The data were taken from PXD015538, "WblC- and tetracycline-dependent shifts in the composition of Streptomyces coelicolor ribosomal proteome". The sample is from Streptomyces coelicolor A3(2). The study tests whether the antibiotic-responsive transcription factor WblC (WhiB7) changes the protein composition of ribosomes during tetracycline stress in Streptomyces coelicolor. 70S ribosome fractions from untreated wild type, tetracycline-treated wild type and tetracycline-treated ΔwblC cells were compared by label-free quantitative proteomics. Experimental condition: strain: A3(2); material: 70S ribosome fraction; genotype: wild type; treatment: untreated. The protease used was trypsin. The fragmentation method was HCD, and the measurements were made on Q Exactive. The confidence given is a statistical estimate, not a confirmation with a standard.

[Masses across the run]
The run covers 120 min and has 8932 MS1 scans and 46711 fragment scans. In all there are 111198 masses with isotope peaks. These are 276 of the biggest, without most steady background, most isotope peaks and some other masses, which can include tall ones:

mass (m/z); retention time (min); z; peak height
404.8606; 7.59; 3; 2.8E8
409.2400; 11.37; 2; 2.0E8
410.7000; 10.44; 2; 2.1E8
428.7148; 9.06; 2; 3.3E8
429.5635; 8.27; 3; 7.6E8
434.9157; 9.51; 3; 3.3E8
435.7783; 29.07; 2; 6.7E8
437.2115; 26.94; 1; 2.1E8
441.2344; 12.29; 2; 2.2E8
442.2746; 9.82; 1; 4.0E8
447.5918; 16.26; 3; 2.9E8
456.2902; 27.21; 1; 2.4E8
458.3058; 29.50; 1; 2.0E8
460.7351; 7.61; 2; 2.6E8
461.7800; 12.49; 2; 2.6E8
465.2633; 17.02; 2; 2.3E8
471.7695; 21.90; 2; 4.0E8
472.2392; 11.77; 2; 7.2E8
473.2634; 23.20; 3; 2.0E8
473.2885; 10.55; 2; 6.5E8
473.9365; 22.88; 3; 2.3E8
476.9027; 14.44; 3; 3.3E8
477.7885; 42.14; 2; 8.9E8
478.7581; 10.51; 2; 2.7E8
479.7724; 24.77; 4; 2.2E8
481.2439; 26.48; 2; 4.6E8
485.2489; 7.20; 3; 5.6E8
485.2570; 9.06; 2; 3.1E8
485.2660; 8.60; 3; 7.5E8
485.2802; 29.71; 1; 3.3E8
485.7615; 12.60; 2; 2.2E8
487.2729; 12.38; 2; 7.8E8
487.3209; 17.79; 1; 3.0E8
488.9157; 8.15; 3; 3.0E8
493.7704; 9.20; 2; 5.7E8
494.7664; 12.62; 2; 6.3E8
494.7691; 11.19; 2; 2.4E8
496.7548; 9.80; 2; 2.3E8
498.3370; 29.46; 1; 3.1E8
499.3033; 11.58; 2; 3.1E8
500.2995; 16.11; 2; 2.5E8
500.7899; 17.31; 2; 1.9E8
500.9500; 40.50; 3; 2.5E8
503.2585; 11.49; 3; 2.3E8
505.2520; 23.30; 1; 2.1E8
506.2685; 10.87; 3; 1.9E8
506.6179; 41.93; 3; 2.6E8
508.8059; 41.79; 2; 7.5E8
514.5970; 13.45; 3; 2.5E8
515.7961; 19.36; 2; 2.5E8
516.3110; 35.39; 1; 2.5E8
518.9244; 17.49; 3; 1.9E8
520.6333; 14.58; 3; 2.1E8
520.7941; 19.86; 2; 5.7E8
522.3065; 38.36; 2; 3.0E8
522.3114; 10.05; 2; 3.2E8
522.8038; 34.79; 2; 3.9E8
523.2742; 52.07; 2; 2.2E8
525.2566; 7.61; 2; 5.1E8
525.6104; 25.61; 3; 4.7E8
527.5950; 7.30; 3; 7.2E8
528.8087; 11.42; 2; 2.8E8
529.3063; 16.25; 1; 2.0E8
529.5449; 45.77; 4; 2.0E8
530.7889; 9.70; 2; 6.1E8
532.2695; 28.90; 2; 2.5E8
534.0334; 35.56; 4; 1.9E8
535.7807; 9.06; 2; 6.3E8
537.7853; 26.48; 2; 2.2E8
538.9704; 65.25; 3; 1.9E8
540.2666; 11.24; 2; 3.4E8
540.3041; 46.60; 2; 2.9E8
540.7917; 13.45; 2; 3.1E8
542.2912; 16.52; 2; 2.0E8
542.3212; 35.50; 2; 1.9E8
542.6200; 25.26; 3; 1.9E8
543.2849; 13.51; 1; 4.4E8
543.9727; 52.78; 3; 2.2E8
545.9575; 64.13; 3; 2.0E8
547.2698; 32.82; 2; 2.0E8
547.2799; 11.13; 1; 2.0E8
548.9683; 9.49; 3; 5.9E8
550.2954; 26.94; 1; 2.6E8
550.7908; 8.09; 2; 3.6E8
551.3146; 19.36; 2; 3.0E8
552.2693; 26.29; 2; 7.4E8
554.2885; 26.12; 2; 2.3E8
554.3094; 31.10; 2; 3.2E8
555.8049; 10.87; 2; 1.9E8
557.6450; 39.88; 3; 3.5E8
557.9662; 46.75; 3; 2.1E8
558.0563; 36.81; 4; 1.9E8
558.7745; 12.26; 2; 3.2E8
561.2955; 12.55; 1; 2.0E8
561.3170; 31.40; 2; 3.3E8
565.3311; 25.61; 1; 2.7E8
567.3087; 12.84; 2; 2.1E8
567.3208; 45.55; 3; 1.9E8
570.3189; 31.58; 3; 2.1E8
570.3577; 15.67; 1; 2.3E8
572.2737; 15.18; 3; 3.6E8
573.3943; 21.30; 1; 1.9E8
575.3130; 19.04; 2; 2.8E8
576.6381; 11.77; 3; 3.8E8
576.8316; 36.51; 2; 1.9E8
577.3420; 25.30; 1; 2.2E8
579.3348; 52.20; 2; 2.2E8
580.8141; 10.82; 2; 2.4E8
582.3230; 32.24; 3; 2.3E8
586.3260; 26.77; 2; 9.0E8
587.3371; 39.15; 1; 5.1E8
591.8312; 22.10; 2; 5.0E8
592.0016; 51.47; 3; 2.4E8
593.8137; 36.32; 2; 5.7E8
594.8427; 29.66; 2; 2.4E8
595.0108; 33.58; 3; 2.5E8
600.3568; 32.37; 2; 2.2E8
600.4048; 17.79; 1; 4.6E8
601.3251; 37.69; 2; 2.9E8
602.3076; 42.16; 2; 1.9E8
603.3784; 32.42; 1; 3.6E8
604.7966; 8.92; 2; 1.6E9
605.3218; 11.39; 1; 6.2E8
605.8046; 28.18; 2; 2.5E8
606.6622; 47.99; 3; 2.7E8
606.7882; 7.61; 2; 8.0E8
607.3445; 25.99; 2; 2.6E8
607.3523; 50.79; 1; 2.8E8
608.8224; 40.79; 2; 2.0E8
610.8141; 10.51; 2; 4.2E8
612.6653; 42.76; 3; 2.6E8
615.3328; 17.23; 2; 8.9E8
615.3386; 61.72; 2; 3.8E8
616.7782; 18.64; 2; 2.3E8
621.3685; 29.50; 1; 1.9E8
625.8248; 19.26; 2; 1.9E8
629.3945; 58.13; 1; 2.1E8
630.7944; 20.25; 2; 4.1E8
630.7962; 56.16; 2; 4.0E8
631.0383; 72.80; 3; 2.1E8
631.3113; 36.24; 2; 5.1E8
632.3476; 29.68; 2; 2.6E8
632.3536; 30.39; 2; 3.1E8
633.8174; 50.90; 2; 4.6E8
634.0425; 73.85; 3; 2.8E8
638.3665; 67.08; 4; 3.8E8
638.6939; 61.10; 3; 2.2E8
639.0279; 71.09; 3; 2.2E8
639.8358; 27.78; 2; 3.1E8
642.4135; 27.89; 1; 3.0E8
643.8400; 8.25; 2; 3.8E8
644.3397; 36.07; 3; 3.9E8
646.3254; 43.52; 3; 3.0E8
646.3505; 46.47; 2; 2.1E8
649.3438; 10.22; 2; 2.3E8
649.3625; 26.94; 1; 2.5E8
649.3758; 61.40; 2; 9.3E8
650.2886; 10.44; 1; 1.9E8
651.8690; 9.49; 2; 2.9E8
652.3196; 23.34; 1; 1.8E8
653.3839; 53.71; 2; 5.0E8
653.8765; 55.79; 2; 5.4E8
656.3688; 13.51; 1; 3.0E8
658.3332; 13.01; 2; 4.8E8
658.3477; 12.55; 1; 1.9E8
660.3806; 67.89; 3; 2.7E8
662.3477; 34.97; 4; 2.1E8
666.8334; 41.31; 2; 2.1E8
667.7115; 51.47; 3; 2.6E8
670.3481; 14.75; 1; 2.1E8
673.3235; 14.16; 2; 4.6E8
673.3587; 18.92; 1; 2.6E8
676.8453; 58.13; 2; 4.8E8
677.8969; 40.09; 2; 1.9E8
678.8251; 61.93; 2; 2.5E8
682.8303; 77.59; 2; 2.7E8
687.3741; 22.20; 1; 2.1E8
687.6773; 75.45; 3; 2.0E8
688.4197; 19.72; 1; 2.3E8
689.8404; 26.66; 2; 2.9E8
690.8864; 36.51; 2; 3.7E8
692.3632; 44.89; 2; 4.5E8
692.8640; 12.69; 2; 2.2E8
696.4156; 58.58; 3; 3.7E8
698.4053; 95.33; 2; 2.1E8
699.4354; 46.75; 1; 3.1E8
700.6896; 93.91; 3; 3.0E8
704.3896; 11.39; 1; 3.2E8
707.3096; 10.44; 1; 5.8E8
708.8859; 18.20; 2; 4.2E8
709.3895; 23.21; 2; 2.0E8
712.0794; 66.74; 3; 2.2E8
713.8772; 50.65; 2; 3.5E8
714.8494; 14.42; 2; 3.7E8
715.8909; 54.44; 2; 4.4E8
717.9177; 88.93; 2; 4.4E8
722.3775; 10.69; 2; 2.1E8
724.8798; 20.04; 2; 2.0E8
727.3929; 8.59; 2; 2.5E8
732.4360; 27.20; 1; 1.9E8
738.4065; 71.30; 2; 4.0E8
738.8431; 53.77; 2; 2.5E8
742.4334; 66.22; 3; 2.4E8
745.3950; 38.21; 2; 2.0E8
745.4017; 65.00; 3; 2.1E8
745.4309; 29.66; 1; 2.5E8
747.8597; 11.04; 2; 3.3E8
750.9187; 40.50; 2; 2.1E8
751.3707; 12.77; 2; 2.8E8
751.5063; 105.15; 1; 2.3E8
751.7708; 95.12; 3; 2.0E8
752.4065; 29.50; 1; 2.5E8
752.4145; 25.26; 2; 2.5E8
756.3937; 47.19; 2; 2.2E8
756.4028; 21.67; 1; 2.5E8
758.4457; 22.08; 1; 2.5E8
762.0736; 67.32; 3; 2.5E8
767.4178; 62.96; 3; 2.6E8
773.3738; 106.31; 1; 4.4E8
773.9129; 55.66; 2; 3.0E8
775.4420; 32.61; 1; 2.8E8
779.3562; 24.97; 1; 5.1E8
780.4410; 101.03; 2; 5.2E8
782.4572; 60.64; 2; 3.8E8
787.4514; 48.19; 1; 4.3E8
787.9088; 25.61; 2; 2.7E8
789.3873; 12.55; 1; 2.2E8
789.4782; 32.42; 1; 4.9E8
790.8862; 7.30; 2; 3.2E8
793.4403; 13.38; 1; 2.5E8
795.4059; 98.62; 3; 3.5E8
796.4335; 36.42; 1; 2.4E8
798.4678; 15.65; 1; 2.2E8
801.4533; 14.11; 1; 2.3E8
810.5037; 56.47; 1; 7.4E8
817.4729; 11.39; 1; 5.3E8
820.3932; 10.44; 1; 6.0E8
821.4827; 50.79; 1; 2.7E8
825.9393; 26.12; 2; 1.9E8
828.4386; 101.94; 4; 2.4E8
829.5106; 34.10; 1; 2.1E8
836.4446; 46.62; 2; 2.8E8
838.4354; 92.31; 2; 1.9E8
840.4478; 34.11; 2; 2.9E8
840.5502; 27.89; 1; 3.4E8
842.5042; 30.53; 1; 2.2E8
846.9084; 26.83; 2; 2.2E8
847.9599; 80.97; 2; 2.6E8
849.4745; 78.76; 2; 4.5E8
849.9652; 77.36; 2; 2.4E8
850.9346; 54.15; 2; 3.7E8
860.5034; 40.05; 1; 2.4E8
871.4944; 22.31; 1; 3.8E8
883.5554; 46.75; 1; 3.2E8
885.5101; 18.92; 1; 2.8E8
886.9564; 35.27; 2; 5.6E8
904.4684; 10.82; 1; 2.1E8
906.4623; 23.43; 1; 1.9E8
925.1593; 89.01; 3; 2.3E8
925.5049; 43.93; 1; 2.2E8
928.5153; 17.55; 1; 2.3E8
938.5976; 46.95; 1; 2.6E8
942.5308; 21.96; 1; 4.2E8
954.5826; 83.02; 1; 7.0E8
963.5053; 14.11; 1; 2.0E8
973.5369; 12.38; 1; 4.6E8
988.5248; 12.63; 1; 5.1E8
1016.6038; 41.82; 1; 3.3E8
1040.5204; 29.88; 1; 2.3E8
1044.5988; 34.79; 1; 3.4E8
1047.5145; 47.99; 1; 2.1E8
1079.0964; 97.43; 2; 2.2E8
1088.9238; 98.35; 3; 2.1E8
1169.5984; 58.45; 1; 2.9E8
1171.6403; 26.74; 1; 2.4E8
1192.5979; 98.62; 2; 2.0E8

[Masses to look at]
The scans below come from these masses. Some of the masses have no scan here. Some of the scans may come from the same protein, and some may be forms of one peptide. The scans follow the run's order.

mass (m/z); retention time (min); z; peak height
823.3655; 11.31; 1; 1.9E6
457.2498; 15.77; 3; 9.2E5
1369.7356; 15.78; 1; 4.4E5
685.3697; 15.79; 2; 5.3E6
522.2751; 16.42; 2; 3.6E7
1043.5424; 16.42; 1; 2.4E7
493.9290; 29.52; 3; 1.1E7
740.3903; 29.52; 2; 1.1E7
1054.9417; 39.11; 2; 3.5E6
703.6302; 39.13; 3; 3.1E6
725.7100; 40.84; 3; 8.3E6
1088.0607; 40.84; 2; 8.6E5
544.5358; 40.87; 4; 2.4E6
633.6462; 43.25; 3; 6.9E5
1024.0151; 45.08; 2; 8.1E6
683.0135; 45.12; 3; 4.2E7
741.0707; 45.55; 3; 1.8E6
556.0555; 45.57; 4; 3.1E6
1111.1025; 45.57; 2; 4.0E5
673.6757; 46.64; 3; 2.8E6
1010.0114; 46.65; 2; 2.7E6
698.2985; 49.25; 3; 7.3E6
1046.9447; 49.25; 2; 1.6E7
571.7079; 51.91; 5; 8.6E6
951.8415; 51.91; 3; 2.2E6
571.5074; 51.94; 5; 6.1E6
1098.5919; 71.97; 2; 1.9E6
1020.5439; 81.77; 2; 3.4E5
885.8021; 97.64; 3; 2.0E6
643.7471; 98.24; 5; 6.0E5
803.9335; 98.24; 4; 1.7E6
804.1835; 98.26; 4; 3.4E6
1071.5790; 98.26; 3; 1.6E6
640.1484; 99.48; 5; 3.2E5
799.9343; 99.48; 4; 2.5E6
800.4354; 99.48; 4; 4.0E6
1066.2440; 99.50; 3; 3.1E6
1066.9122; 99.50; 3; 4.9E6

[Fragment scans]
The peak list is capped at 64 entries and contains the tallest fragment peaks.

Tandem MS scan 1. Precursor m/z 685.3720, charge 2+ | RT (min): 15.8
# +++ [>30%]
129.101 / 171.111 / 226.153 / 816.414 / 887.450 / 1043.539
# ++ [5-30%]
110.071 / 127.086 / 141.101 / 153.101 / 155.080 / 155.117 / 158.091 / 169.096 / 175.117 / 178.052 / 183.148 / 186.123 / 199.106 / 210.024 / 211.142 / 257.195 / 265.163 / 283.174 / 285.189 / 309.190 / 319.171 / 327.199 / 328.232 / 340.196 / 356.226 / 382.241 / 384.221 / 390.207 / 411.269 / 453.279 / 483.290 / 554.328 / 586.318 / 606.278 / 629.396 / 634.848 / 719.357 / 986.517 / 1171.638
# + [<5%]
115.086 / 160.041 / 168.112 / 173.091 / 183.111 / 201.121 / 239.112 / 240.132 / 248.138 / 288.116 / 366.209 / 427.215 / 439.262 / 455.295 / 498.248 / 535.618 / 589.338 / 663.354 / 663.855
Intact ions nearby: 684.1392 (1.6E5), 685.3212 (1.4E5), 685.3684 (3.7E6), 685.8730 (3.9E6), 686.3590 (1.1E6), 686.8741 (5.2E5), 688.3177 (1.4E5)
Match: TPKGVAPISEASGR
Conf.: 0.99
Assignments:
141.101  internal AP-CO
158.091  y(1)-NH3+
169.096  internal AP
171.111  a(2)+
175.117  y(1)+
183.111  internal IS-H2O
183.148  internal PI-CO
186.123  internal KG
199.106  b(2)+
201.121  internal IS
211.142  internal PI
226.153  internal PK
283.174  internal PKG
285.189  internal KGV
288.116  internal SEA
309.190  b(3)-H2O+
319.171  y(3)+
327.199  b(3)+
356.226  a(4)+
366.209  b(4)-H2O+
382.241  internal PKGV
384.221  b(4)+
390.207  y(4)+
427.215  internal PISE
453.279  internal PKGVA
455.295  a(5)+
483.290  b(5)+
498.248  internal PISEA
554.328  b(6)+
586.318  y(12)++
606.278  y(6)+
634.848  y(13)++
719.357  y(7)+
816.414  y(8)+
887.450  y(9)+
986.517  y(10)+
1043.539  y(11)+
1171.638  y(12)+

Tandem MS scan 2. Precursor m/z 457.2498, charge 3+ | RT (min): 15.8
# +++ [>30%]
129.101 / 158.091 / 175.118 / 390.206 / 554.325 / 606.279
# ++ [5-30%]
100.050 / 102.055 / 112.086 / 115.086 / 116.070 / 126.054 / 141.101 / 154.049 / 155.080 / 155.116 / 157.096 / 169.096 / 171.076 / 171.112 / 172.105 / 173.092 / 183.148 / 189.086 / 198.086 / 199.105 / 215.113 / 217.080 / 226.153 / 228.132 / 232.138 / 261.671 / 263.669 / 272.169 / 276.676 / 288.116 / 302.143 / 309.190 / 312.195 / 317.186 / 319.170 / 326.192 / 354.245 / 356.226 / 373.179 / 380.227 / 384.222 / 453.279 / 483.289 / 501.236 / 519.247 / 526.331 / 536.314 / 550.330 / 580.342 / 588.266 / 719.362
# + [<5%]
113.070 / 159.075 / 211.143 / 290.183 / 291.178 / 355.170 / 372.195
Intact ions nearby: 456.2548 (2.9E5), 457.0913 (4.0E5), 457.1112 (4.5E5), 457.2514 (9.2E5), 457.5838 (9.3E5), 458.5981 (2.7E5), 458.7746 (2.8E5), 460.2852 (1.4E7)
Same neutral mass as scan 1, at another charge and at about the same time. The peaks in common include scan 1's b(4)+, b(5)+, b(6)+, y(1)+, y(3)+, y(4)+, y(6)+ and y(7)+.
Match: TPKGVAPISEASGR
Conf.: 0.99
Assignments:
102.055  imm. E
112.086  imm. R-NH3
129.101  internal GV-CO
141.101  internal AP-CO
157.096  internal GV
158.091  y(1)-NH3+
159.075  internal AS
169.096  internal AP
171.112  a(2)+
175.118  y(1)+
183.148  internal PI-CO
189.086  internal SE-CO
199.105  b(2)+
211.143  internal PI
215.113  y(2)-NH3+
217.080  internal SE
226.153  internal PK
228.132  internal GVA
232.138  y(2)+
288.116  internal SEA
302.143  y(3)-NH3+
309.190  b(3)-H2O+
317.186  b(7)-H2O++
319.170  y(3)+
326.192  b(7)++
356.226  a(4)+
372.195  y(4)-H2O+
373.179  y(4)-NH3+
384.222  b(4)+
390.206  y(4)+
453.279  internal PKGVA
483.289  b(5)+
501.236  y(5)-H2O+
519.247  y(5)+
526.331  a(6)+
536.314  b(6)-H2O+
550.330  internal PKGVAP
554.325  b(6)+
588.266  y(6)-H2O+
606.279  y(6)+
719.362  y(7)+

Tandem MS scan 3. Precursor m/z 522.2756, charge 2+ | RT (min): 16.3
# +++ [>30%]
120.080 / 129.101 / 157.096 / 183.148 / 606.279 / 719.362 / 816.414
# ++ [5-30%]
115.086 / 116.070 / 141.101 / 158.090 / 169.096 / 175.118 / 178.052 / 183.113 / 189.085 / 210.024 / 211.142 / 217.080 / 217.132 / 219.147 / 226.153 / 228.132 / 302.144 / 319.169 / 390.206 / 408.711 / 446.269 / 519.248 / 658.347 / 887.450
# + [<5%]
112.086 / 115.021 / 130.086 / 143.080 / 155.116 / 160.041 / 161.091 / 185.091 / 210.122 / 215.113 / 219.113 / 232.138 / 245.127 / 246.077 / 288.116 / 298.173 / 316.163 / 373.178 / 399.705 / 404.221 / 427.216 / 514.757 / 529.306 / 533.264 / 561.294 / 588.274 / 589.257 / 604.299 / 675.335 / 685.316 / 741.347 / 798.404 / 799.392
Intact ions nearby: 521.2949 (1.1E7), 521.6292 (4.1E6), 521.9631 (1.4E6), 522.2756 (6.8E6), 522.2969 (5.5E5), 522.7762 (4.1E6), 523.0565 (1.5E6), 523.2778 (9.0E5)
Relative to scan 2, this peptide measures about 326.19 Da lighter. The peaks in common include that scan's y(1)+, y(2)+, y(3)+, y(4)+, y(5)+, y(6)+ and y(7)+. Shifted by that mass: that scan's b(5)+ to 157.096 (b(2)+ here), b(6)+ to 228.132 (b(3)+ here).
Match: GVAPISEASGR
Conf.: 0.99
Assignments:
112.086  imm. R-NH3
129.101  a(2)+
141.101  internal AP-CO
157.096  b(2)+
158.090  y(1)-NH3+
169.096  internal AP
175.118  y(1)+
183.148  internal PI-CO
189.085  internal SE-CO
210.122  b(3)-H2O+
211.142  internal PI
215.113  y(2)-NH3+
217.080  internal SE
228.132  b(3)+
232.138  y(2)+
288.116  internal SEA
298.173  internal PIS
302.144  y(3)-NH3+
319.169  y(3)+
373.178  y(4)-NH3+
390.206  y(4)+
399.705  y(8)-H2O++
408.711  y(8)++
427.216  internal PISE
519.248  y(5)+
588.274  y(6)-H2O+
589.257  y(6)-NH3+
606.279  y(6)+
719.362  y(7)+
798.404  y(8)-H2O+
799.392  y(8)-NH3+
816.414  y(8)+
887.450  y(9)+

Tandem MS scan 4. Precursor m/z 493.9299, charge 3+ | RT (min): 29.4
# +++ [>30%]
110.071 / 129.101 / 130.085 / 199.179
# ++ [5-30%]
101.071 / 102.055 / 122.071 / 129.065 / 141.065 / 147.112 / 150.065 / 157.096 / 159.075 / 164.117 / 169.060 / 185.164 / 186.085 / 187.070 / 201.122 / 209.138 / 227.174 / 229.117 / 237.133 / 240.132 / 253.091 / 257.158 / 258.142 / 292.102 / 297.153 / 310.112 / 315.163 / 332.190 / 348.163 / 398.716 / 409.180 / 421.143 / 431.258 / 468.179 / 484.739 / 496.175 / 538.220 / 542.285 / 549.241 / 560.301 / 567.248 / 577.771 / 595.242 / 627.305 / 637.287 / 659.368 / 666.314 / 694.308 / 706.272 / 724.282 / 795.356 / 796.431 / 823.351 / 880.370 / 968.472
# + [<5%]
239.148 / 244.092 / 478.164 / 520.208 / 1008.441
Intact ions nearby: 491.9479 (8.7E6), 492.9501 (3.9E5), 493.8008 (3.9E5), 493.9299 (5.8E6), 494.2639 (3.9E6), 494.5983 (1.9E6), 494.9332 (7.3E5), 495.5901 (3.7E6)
Match: LLVGEGDHVEVGQK
Conf.: 0.99
Assignments:
101.071  imm. Q
102.055  imm. E
110.071  imm. H
129.101  y(1)-H2O+
130.085  y(1)-NH3+
147.112  y(1)+
157.096  internal VG
159.075  internal GE-CO
169.060  internal GE-H2O
186.085  internal GQ
187.070  internal GE
199.179  a(2)+
201.122  internal VE-CO
209.138  internal HV-CO
227.174  b(2)+
229.117  internal VE
237.133  internal HV
244.092  internal GEG
253.091  internal DH
257.158  y(2)-H2O+
258.142  y(2)-NH3+
310.112  internal GDH
315.163  y(3)-NH3+
332.190  y(3)+
398.716  y(7)++
409.180  internal GDHV
431.258  y(4)+
484.739  y(9)++
542.285  y(5)-H2O+
560.301  y(5)+
577.771  y(11)++
627.305  y(12)++
659.368  y(6)+
796.431  y(7)+
968.472  y(9)+

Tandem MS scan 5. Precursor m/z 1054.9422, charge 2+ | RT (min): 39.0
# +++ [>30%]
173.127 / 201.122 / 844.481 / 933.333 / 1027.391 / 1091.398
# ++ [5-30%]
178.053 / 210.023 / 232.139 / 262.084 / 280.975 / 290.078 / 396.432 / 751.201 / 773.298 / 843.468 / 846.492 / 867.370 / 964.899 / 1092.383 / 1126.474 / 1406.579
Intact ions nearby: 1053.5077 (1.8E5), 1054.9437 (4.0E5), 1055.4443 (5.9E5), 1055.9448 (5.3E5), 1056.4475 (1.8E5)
Match: SILTC(cam)ESQVGTC(cam)AM(ox)C(cam)YGR
Conf.: 0.90
Assignments:
173.127  a(2)+
201.122  b(2)+
232.139  y(2)+
262.084  internal TC(cam)
290.078  internal C(cam)E
773.298  y(6)+
933.333  y(7)+
1091.398  y(9)+
1126.474  y(10)-CH4SO+

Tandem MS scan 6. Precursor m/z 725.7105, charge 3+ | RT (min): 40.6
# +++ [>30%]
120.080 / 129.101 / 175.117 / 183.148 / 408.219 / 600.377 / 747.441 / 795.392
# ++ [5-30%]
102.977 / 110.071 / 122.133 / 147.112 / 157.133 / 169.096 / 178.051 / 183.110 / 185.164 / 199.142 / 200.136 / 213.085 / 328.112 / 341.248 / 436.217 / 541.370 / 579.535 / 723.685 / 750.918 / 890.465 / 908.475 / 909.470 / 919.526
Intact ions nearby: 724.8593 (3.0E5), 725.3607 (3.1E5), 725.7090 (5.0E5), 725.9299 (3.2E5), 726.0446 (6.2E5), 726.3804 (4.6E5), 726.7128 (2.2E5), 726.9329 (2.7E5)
Match: KIVVTPDDGSDETAFPISKR
Conf.: 0.90
Assignments:
120.080  imm. F
175.117  y(1)+
199.142  internal VV
213.085  internal PD
328.112  internal PDD
341.248  b(3)+
541.370  b(5)+
600.377  y(5)+
747.441  y(6)+
908.475  b(9)-NH3+
919.526  y(8)+

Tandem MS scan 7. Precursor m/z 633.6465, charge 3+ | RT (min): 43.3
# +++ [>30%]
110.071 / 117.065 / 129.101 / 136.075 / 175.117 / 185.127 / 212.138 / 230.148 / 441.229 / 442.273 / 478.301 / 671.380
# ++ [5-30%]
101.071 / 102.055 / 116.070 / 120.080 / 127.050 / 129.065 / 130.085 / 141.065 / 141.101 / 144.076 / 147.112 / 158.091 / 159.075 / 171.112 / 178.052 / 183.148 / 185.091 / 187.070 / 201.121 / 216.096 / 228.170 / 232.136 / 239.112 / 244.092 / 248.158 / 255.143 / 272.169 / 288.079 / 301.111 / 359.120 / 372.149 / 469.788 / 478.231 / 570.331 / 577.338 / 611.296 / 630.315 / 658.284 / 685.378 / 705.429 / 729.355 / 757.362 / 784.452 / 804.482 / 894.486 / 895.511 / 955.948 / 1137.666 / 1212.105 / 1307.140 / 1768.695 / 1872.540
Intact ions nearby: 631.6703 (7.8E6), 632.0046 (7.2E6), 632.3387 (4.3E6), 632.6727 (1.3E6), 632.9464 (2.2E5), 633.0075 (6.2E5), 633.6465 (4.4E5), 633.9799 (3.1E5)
Match: (cam)-TFHTGGVAGDDITQGLPR
Conf.: 0.85
Assignments:
101.071  imm. Q
110.071  imm. H
120.080  imm. F
158.091  y(1)-NH3+
159.075  b(1)+
175.117  y(1)+
216.096  internal TGG
244.092  internal AGD
255.143  y(2)-NH3+
272.169  y(2)+
288.079  internal GDD
359.120  internal AGDD
442.273  y(4)+
570.331  y(5)+
658.284  b(6)+
671.380  y(6)+
757.362  b(7)+
784.452  y(7)+

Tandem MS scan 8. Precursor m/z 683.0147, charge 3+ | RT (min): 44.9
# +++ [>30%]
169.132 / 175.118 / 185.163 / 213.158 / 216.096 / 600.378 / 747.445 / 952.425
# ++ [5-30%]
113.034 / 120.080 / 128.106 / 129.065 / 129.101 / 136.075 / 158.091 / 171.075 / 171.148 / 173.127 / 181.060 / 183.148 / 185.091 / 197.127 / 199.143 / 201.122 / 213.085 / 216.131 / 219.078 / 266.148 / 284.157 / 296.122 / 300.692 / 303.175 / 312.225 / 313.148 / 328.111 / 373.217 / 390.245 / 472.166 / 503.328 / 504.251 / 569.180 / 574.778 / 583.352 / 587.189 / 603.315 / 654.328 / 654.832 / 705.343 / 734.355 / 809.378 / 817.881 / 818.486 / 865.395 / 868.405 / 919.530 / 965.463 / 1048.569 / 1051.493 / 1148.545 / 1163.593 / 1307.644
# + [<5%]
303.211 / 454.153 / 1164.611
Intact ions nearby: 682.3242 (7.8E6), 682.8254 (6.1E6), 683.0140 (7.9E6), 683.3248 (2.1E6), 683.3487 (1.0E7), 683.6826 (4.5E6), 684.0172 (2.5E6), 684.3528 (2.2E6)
Compared with scan 6, the neutral mass is about 128.09 Da lighter. The peaks in common include scan 6's y(1)+, y(5)+, y(6)+ and y(8)+. Shifted by that mass: scan 6's b(3)+ to 213.158 (b(2)+ here).
Match: IVVTPDDGSDETAFPISKR
Conf.: 0.99
Assignments:
120.080  imm. F
158.091  y(1)-NH3+
171.148  internal VV-CO
173.127  internal VT-CO
175.118  y(1)+
185.091  internal PD-CO
185.163  a(2)+
199.143  internal VV
201.122  internal VT
213.085  internal PD
213.158  b(2)+
216.131  internal SK
300.692  y(5)++
303.211  y(2)+
312.225  b(3)+
328.111  internal PDD
373.217  y(3)-NH3+
390.245  y(3)+
472.166  internal PDDGS
503.328  y(4)+
583.352  y(5)-NH3+
587.189  internal PDDGSD
600.378  y(5)+
654.328  y(12)++
654.832  y(12)++ 13C
747.445  y(6)+
817.881  y(15)++
818.486  y(7)+
868.405  y(16)++
919.530  y(8)+
1048.569  y(9)+
1163.593  y(10)+
1307.644  y(12)+
Probable second peptide in the scan: TNPVSMMVNSGAR, charge 2, m/z 682.32; its peaks: b(2)+ 216.096, y(3)+ 303.175, b(3)+ 313.148, y(5)+ 504.251, y(6)+ 603.315, y(7)+ 734.355, y(8)+ 865.395, y(9)+ 952.425, y(10)+ 1051.493, y(11)+ 1148.545

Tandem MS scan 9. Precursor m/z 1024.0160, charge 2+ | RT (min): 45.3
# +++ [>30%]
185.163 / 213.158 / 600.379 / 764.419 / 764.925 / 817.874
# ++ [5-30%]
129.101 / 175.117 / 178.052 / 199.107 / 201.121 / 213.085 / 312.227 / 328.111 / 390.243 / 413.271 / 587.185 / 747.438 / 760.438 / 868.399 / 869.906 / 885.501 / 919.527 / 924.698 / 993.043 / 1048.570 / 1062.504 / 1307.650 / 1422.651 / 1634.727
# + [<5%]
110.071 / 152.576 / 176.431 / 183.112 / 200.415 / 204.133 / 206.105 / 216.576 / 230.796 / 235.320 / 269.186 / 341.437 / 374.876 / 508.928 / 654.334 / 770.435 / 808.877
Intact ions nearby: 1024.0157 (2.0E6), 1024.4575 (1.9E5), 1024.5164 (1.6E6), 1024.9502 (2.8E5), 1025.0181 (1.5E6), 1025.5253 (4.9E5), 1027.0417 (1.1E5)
Same neutral mass as scan 8, at another charge and at about the same time. Shared peaks include that scan's y(5)+, y(6)+, y(8)+, y(9)+, y(12)+, y(12)++, y(15)++ and y(16)++.
Match: IVVTPDDGSDETAFPISKR
Conf.: 0.99
Assignments:
175.117  y(1)+
183.112  internal VT-H2O
185.163  a(2)+
199.107  internal TP
201.121  internal VT
213.085  internal PD
213.158  b(2)+
312.227  b(3)+
328.111  internal PDD
390.243  y(3)+
413.271  b(4)+
587.185  internal PDDGSD
600.379  y(5)+
654.334  y(12)++
747.438  y(6)+
808.877  y(15)-H2O++
817.874  y(15)++
868.399  y(16)++
919.527  y(8)+
1048.570  y(9)+
1307.650  y(12)+
1422.651  y(13)+
1634.727  y(15)+

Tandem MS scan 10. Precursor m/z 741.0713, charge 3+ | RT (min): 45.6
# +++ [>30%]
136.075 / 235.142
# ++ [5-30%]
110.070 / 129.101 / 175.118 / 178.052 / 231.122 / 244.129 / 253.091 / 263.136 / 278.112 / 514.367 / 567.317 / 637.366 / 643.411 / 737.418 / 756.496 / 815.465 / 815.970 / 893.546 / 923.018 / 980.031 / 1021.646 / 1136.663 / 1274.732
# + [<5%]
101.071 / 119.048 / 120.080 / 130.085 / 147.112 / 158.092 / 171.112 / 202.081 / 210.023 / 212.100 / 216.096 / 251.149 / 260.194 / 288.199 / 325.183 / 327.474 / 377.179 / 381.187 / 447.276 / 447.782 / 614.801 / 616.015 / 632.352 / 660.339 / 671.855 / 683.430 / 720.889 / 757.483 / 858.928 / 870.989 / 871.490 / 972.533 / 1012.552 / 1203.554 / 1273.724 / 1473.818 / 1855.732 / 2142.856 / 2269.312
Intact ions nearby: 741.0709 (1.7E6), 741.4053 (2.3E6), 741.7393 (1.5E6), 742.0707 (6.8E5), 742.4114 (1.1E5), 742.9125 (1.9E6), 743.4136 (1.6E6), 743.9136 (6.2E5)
Match: VYNSQGVSIHDKHIEIIIR
Conf.: 0.99
Assignments:
101.071  imm. Q
110.070  imm. H
136.075  imm. Y
158.092  y(1)-NH3+
175.118  y(1)+
202.081  internal NS
216.096  internal SQ
235.142  a(2)+
244.129  internal DK
251.149  internal IH
253.091  internal HD
263.136  b(2)+
278.112  internal YN
288.199  y(2)+
377.179  b(3)+
381.187  internal HDK
447.276  y(7)++
514.367  y(4)+
637.366  y(10)++
643.411  y(5)+
737.418  y(12)++
756.496  y(6)+
815.465  y(14)++
815.970  y(14)++ 13C
870.989  y(15)-NH3++
871.490  y(15)-NH3++ 13C
893.546  y(7)+
923.018  y(16)++
980.031  y(17)++
1021.646  y(8)+
1136.663  y(9)+
1273.724  y(10)+
1473.818  y(12)+

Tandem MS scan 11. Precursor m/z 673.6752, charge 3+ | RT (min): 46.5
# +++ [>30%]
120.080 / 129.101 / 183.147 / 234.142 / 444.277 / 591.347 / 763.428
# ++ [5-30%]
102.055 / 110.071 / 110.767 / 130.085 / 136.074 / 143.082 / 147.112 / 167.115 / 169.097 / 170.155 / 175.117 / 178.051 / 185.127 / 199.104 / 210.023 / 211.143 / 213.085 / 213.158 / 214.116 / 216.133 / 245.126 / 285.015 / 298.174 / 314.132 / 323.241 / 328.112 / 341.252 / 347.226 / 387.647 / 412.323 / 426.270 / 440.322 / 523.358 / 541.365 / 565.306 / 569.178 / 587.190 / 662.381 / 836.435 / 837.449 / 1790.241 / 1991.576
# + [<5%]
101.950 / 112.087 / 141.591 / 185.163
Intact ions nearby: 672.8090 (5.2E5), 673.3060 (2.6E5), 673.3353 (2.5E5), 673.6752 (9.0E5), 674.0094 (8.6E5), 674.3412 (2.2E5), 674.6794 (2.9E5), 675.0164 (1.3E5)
Against scan 6, this peptide measures about 156.11 Da lighter. Shared peaks include scan 6's b(3)+ and b(5)+. Shifted by that mass: that scan's y(5)+ to 444.277 (y(4)+ here), y(6)+ to 591.347 (y(5)+ here), y(8)+ to 763.428 (y(7)+ here).
Match: KIVVTPDDGSDETAFPISK
Conf.: 0.99
Assignments:
102.055  imm. E
120.080  imm. F
129.101  y(1)-H2O+
130.085  y(1)-NH3+
147.112  y(1)+
183.147  internal PI-CO
185.163  internal IV-CO
199.104  internal TP
211.143  internal PI
213.085  internal PD
213.158  internal IV
216.133  y(2)-H2O+
234.142  y(2)+
245.126  internal FP
298.174  internal VTP
314.132  internal TPD
323.241  b(3)-H2O+
328.112  internal PDD
341.252  b(3)+
347.226  y(3)+
412.323  a(4)+
426.270  y(4)-H2O+
440.322  b(4)+
444.277  y(4)+
523.358  b(5)-H2O+
541.365  b(5)+
587.190  internal PDDGSD
591.347  y(5)+
662.381  y(6)+
763.428  y(7)+

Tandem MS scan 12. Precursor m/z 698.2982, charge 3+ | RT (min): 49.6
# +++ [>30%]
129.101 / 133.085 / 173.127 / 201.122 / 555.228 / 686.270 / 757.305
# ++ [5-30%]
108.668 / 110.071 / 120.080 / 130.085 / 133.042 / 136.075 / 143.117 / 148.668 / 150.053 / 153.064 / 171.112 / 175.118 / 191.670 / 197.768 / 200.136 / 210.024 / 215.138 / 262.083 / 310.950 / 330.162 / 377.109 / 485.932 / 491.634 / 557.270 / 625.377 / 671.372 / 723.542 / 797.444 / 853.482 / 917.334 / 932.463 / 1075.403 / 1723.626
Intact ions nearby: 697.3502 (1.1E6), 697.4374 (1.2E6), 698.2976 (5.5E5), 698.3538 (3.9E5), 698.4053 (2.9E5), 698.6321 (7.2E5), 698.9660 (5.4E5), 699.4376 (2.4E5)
Compared with scan 5, this peptide measures about 16.00 Da lighter. Shared peaks include scan 5's b(2)+. Moved by the same mass: that scan's y(6)+ to 757.305, y(7)+ to 917.334, y(9)+ to 1075.403.
Match: SILTC(cam)ESQVGTC(cam)AMC(cam)YGR
Conf.: 0.90
Assignments:
133.042  imm. C(cam)
136.075  imm. Y
173.127  a(2)+
175.118  y(1)+
201.122  b(2)+
215.138  internal LT
262.083  internal TC(cam)
377.109  internal C(cam)ES
555.228  y(4)+
557.270  b(5)-H2O+
686.270  y(5)+
757.305  y(6)+
917.334  y(7)+
1075.403  y(9)+

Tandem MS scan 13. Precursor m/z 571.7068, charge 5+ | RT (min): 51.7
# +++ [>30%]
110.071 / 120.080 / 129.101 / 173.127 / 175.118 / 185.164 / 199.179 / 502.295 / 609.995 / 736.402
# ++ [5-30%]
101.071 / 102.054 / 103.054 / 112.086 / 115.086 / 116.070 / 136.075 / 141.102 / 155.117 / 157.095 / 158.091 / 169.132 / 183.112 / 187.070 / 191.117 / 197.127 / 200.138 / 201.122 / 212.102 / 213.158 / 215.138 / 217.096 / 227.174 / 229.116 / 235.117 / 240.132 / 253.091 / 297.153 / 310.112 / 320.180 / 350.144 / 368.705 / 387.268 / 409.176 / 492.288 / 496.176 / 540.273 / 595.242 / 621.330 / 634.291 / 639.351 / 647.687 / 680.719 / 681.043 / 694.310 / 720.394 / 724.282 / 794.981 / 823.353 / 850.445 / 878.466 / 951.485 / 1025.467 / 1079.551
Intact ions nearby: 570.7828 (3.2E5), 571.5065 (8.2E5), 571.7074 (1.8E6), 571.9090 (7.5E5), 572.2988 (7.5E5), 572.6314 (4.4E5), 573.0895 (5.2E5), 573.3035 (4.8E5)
Match: LLVGEGDHVEVGQKLTVGATNPHDVLR at M+1
Conf.: 0.90
Assignments:
101.071  imm. Q
102.054  imm. E
110.071  imm. H
112.086  imm. R-NH3
158.091  y(1)-NH3+
175.118  y(1)+
199.179  a(2)+
227.174  b(2)+
310.112  internal GDH
320.180  y(5)++
350.144  internal PHD
368.705  y(6)++
387.268  y(3)+
409.176  internal GDHV
502.295  y(4)+
540.273  y(10)++
639.351  y(5)+
736.402  y(6)+
850.445  y(7)+
951.485  y(8)+
1079.551  y(10)+

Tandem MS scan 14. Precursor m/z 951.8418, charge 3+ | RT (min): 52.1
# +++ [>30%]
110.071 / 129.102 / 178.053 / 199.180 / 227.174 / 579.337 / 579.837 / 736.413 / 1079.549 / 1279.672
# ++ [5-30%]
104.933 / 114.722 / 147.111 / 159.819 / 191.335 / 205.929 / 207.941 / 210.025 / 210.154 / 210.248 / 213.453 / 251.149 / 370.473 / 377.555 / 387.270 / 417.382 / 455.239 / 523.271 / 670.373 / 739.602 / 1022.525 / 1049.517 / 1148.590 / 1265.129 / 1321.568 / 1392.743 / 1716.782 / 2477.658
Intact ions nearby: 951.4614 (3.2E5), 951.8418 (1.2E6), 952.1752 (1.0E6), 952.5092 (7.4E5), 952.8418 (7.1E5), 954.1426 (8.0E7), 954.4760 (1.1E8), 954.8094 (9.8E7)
Match: LLVGEGDHVEVGQKLTVGATNPHDVLR
Conf.: 0.90
Assignments:
110.071  imm. H
199.180  a(2)+
227.174  b(2)+
387.270  y(3)+
736.413  y(6)+
1022.525  y(9)+
1049.517  b(10)+
1079.549  y(10)+
1148.590  b(11)+
1279.672  y(12)+
1392.743  y(13)+

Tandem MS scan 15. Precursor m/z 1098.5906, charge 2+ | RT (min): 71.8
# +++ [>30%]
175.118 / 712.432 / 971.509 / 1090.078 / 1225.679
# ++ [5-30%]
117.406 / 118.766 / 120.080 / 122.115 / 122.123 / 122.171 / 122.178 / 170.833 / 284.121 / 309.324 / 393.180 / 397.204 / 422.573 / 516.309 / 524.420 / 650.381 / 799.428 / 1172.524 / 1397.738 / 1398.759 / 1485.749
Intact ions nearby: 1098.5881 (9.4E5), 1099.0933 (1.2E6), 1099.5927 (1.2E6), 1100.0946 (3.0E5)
Match: RVTIIESGDAELLPGELVER
Conf.: 0.90
Assignments:
175.118  y(1)+
284.121  internal PGE
397.204  internal LPGE
516.309  y(4)+
712.432  b(6)+
799.428  y(7)+
971.509  b(9)+
1090.078  precursor-NH3++
1225.679  y(11)+

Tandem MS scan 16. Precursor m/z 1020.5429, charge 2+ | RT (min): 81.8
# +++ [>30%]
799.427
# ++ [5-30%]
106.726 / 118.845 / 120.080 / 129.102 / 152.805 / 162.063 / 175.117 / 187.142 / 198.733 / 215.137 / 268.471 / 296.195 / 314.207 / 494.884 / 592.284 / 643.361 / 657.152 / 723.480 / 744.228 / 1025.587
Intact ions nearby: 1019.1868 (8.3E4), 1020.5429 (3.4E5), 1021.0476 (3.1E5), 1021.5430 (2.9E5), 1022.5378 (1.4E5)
Match: VTIIESGDAELLPGELVER
Conf.: 0.90
Assignments:
175.117  y(1)+
187.142  internal TI-CO
215.137  internal TI
296.195  b(3)-H2O+
314.207  b(3)+
643.361  b(6)+
799.427  y(7)+
1025.587  y(9)+

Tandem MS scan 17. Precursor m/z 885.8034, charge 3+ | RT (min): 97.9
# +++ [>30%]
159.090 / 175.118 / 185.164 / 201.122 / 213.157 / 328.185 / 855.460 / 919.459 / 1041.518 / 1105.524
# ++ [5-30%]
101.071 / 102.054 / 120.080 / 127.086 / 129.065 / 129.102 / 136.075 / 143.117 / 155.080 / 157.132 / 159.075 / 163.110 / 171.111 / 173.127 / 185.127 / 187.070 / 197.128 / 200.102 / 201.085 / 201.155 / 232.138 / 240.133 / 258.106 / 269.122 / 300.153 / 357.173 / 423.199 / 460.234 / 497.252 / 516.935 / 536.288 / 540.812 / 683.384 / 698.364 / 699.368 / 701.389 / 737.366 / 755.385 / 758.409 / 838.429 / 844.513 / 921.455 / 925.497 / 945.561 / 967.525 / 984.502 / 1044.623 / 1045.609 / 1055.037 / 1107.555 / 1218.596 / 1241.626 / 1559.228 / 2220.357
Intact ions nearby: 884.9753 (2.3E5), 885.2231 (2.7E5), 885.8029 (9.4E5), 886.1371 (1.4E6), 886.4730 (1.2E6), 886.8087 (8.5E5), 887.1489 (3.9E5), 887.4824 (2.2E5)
Match: LVDIGEAVGIIAAQSIGEPGTQLTM(ox)R
Conf.: 0.90
Assignments:
101.071  imm. Q
102.054  imm. E
175.118  y(1)+
185.164  a(2)+
213.157  b(2)+
258.106  internal GEA
300.153  internal IGE
328.185  b(3)+
357.173  internal GEAV
423.199  y(3)+
460.234  y(8)++
536.288  y(4)+
698.364  b(7)+
701.389  y(6)-CH4SO+
758.409  y(7)-CH4SO+
855.460  y(8)-CH4SO+
919.459  y(8)+
984.502  y(9)-CH4SO+
1105.524  y(10)+
1218.596  y(11)+

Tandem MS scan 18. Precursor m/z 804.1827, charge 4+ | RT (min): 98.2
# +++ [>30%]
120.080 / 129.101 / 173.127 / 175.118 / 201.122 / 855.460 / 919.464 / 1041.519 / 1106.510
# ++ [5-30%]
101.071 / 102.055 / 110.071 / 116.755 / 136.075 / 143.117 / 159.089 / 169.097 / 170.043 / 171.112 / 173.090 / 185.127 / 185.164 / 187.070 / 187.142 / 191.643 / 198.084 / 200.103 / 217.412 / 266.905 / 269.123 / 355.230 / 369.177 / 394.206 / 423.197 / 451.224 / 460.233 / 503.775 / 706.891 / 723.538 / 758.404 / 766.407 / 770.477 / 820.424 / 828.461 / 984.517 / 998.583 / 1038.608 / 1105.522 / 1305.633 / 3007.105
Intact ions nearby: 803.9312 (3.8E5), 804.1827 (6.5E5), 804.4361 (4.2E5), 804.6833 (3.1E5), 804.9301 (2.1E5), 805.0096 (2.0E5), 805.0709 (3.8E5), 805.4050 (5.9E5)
Match: SLATGKLVDIGEAVGIIAAQSIGEPGTQLTM(ox)R at M+1
Conf.: 0.90
Assignments:
101.071  imm. Q
102.055  imm. E
173.127  a(2)+
175.118  y(1)+
201.122  b(2)+
355.230  internal GIIA
423.197  y(3)+
451.224  y(8)-H2O++
460.233  y(8)++
770.477  b(8)+
855.460  y(8)-CH4SO+
919.464  y(8)+
998.583  b(10)+
1041.519  y(10)-CH4SO+
1105.522  y(10)+
1305.633  y(12)+

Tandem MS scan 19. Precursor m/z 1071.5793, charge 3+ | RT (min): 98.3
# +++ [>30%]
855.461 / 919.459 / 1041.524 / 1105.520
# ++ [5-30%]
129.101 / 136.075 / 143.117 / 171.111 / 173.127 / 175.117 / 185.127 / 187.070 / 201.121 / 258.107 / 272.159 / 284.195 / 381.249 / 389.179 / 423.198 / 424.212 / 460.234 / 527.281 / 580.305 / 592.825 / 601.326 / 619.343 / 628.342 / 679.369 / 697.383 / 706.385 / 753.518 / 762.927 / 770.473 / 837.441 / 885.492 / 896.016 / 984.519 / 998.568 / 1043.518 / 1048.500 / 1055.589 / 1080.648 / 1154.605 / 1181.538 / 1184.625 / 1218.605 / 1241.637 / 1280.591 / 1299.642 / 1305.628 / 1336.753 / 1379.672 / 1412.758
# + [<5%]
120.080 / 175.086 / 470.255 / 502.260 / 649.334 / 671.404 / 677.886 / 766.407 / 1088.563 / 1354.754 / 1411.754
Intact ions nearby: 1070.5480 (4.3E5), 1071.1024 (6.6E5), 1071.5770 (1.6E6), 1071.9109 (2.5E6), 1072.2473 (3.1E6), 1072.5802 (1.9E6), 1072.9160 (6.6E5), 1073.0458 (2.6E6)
Against scan 17, this peptide measures about 557.33 Da heavier. Recurring here: scan 17's y(1)+, y(3)+, y(8)+, y(8)++, y(10)+ and y(11)+. Moved by the same mass: scan 17's b(2)+ to 770.473 (b(8)+ here), b(3)+ to 885.492 (b(9)+ here).
Match: SLATGKLVDIGEAVGIIAAQSIGEPGTQLTM(ox)R
Conf.: 0.90
Assignments:
143.117  internal IG-CO
171.111  internal IG
173.127  a(2)+
175.117  y(1)+
185.127  internal LA
187.070  internal GE
201.121  b(2)+
258.107  internal GEA
272.159  b(3)+
284.195  internal GII
423.198  y(3)+
460.234  y(8)++
592.825  b(12)++
619.343  b(13)-H2O++
628.342  b(13)++
671.404  b(7)+
677.886  b(14)++
697.383  b(15)-H2O++
706.385  b(15)++
762.927  b(16)++
770.473  b(8)+
855.461  y(8)-CH4SO+
885.492  b(9)+
919.459  y(8)+
998.568  b(10)+
1041.524  y(10)-CH4SO+
1048.500  y(9)+
1055.589  b(11)+
1105.520  y(10)+
1154.605  y(11)-CH4SO+
1184.625  b(12)+
1218.605  y(11)+
1241.637  y(12)-CH4SO+
1305.628  y(12)+
1336.753  b(14)-H2O+
1354.754  b(14)+
1411.754  b(15)+

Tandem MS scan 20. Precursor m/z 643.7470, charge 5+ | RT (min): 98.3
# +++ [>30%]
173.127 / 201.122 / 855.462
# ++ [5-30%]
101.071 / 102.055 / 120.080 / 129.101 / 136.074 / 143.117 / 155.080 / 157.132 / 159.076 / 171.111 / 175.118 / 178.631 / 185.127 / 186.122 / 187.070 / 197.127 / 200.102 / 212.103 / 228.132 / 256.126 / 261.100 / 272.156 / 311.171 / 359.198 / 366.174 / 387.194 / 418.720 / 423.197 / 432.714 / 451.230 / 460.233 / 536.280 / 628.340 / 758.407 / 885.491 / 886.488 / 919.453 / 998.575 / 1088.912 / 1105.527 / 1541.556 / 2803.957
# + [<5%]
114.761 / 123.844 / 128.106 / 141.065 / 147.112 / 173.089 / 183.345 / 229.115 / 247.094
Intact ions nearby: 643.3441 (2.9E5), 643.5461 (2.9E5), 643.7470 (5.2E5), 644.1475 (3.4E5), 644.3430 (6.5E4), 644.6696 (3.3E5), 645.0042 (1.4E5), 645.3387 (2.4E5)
Match: SLATGKLVDIGEAVGIIAAQSIGEPGTQLTM(ox)R at M+2
Conf.: 0.90
Assignments:
101.071  imm. Q
102.055  imm. E
141.065  internal TG-H2O
143.117  internal IG-CO
155.080  internal PG
157.132  internal LA-CO
159.076  internal TG
171.111  internal IG
173.089  internal AT
173.127  a(2)+
175.118  y(1)+
185.127  internal LA
186.122  internal GK
187.070  internal GE
200.102  internal AQ
201.122  b(2)+
212.103  y(3)++
228.132  internal AVG
229.115  internal DI
256.126  internal PGT
272.156  b(3)+
359.198  y(3)-CH4SO+
423.197  y(3)+
451.230  y(8)-H2O++
460.233  y(8)++
536.280  y(4)+
628.340  b(13)++
758.407  y(7)-CH4SO+
855.462  y(8)-CH4SO+
885.491  b(9)+
886.488  b(9)+ 13C
919.453  y(8)+
998.575  b(10)+
1105.527  y(10)+

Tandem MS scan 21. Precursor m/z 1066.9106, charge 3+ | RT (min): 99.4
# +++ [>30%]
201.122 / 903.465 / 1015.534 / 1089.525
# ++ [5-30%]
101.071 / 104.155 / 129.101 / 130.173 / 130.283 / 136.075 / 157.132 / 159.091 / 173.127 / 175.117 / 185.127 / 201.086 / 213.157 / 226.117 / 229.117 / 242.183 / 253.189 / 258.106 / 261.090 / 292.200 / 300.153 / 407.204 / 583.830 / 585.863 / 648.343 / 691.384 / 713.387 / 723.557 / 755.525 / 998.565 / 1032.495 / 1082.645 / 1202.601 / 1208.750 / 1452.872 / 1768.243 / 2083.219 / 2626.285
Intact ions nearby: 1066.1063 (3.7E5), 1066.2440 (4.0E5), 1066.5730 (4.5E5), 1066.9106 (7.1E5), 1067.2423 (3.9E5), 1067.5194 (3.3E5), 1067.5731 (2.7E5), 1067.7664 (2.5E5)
Match: SLATGKLVDIGEAVGIIAAQSIGEPGTQLTMR at M+2
Conf.: 0.90
Assignments:
101.071  imm. Q
157.132  internal LA-CO
173.127  a(2)+
175.117  y(1)+
185.127  internal LA
201.086  internal EA
201.122  b(2)+
213.157  internal LV
229.117  internal DI
242.183  internal KL
258.106  internal GEA
300.153  internal IGE
407.204  y(3)+
583.830  b(12)-H2O++
648.343  y(5)+
903.465  y(8)+
998.565  b(10)+
1032.495  y(9)+
1089.525  y(10)+
1202.601  y(11)+

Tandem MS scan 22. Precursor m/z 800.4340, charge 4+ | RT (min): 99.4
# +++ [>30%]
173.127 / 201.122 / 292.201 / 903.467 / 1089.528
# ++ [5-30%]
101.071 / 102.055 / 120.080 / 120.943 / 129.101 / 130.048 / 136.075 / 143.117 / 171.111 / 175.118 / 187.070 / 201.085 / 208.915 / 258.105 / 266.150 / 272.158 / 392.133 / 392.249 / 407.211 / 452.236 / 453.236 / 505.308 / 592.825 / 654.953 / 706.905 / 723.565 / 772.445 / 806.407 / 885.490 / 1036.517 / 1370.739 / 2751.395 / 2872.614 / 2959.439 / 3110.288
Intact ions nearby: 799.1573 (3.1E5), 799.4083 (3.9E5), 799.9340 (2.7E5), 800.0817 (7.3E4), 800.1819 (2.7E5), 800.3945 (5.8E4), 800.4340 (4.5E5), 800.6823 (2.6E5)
Match: SLATGKLVDIGEAVGIIAAQSIGEPGTQLTMR at M+2
Conf.: 0.90
Assignments:
101.071  imm. Q
102.055  imm. E
143.117  internal IG-CO
171.111  internal IG
173.127  a(2)+
175.118  y(1)+
187.070  internal GE
201.085  internal EA
201.122  b(2)+
258.105  internal GEA
272.158  b(3)+
452.236  y(8)++
592.825  b(12)++
806.407  y(7)+
885.490  b(9)+
903.467  y(8)+
1089.528  y(10)+

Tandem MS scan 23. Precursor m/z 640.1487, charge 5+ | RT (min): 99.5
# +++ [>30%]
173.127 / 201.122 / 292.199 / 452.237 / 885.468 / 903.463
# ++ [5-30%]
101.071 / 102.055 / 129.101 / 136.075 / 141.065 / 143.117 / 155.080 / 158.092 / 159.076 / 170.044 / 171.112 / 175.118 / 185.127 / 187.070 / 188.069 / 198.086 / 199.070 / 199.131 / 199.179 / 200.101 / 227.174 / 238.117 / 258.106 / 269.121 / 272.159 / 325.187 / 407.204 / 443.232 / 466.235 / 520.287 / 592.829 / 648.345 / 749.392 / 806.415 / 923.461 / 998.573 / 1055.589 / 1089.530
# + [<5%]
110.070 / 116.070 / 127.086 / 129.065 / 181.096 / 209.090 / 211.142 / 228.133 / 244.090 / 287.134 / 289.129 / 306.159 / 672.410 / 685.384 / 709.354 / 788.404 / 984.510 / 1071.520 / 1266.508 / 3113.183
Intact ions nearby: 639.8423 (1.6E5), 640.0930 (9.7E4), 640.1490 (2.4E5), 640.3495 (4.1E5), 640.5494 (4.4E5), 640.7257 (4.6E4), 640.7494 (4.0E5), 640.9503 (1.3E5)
Compared with scan 19, the neutral mass is about 16.01 Da lighter. The peaks in common include scan 19's b(2)+, b(3)+, b(10)+, b(12)++ and y(1)+. Shifted by that mass, divided by the ion's charge: that scan's y(8)+ to 903.463, y(8)++ to 452.237, y(10)+ to 1089.530.
Match: SLATGKLVDIGEAVGIIAAQSIGEPGTQLTMR
Conf.: 0.90
Assignments:
101.071  imm. Q
102.055  imm. E
127.086  internal PG-CO
141.065  internal TG-H2O
143.117  internal IG-CO
155.080  internal PG
158.092  y(1)-NH3+
159.076  internal TG
171.112  internal IG
173.127  a(2)+
175.118  y(1)+
185.127  internal LA
187.070  internal GE
199.179  internal II-CO
200.101  internal AQ
201.122  b(2)+
227.174  internal II
228.133  internal AVG
258.106  internal GEA
269.121  internal AQS-H2O
272.159  b(3)+
287.134  internal AQS
289.129  y(2)-NH3+
306.159  y(2)+
407.204  y(3)+
443.232  y(8)-H2O++
452.237  y(8)++
520.287  y(4)+
592.829  b(12)++
648.345  y(5)+
709.354  y(13)++
749.392  y(6)+
788.404  y(7)-H2O+
806.415  y(7)+
903.463  y(8)+
998.573  b(10)+
1071.520  y(10)-H2O+
1089.530  y(10)+

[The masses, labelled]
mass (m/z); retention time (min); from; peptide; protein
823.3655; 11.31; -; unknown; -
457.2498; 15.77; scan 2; TPKGVAPISEASGR; rpoC
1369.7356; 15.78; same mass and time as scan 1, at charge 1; TPKGVAPISEASGR; rpoC
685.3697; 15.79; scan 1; TPKGVAPISEASGR; rpoC
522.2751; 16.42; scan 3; GVAPISEASGR; rpoC
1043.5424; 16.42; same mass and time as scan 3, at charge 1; GVAPISEASGR; rpoC
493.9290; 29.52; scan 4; LLVGEGDHVEVGQK; rpoC
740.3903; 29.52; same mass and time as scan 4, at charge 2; LLVGEGDHVEVGQK; rpoC
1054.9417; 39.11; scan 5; SILTC(cam)ESQVGTC(cam)AM(ox)C(cam)YGR; rpoC
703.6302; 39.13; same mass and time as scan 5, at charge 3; SILTC(cam)ESQVGTC(cam)AM(ox)C(cam)YGR; rpoC
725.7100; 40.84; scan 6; KIVVTPDDGSDETAFPISKR; rpoC
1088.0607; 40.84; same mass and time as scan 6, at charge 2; KIVVTPDDGSDETAFPISKR; rpoC
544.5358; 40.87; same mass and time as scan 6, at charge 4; KIVVTPDDGSDETAFPISKR; rpoC
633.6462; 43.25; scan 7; (cam)-TFHTGGVAGDDITQGLPR; rpoC
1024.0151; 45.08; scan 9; IVVTPDDGSDETAFPISKR; rpoC
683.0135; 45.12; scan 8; IVVTPDDGSDETAFPISKR; rpoC
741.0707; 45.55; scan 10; VYNSQGVSIHDKHIEIIIR; rpoC
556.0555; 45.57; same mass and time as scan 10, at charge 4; VYNSQGVSIHDKHIEIIIR; rpoC
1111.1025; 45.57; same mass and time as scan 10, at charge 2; VYNSQGVSIHDKHIEIIIR; rpoC
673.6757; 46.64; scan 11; KIVVTPDDGSDETAFPISK; rpoC
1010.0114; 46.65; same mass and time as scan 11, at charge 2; KIVVTPDDGSDETAFPISK; rpoC
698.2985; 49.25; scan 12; SILTC(cam)ESQVGTC(cam)AMC(cam)YGR; rpoC
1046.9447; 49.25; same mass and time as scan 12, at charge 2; SILTC(cam)ESQVGTC(cam)AMC(cam)YGR; rpoC
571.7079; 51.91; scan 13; LLVGEGDHVEVGQKLTVGATNPHDVLR at M+1; rpoC
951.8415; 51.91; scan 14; LLVGEGDHVEVGQKLTVGATNPHDVLR; rpoC
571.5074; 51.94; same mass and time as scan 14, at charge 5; LLVGEGDHVEVGQKLTVGATNPHDVLR; rpoC
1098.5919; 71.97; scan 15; RVTIIESGDAELLPGELVER; rpoC
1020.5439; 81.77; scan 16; VTIIESGDAELLPGELVER; rpoC
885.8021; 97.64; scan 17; LVDIGEAVGIIAAQSIGEPGTQLTM(ox)R; rpoC
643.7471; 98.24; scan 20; SLATGKLVDIGEAVGIIAAQSIGEPGTQLTM(ox)R at M+2; rpoC
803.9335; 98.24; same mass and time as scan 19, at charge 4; SLATGKLVDIGEAVGIIAAQSIGEPGTQLTM(ox)R; rpoC
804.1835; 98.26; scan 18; SLATGKLVDIGEAVGIIAAQSIGEPGTQLTM(ox)R at M+1; rpoC
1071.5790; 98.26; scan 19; SLATGKLVDIGEAVGIIAAQSIGEPGTQLTM(ox)R; rpoC
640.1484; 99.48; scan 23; SLATGKLVDIGEAVGIIAAQSIGEPGTQLTMR; rpoC
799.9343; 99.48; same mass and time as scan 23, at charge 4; SLATGKLVDIGEAVGIIAAQSIGEPGTQLTMR; rpoC
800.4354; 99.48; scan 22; SLATGKLVDIGEAVGIIAAQSIGEPGTQLTMR at M+2; rpoC
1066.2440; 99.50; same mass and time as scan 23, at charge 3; SLATGKLVDIGEAVGIIAAQSIGEPGTQLTMR; rpoC
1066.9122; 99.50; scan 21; SLATGKLVDIGEAVGIIAAQSIGEPGTQLTMR at M+2; rpoC

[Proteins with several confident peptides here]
- Scans 1, 2, 3, 4, 5, 6, 7, 8, 9, 10, 11, 12, 13, 14, 15, 16, 17, 18, 19, 20, 21, 22 and 23: 14 peptides of DNA-directed RNA polymerase subunit beta' (rpoC, Q8CJT1). These scans cover residues 958-1025, 1034-1047, 1058-1077, 1080-1106, 1124-1142 and 1147-1166 of its 1299 residues.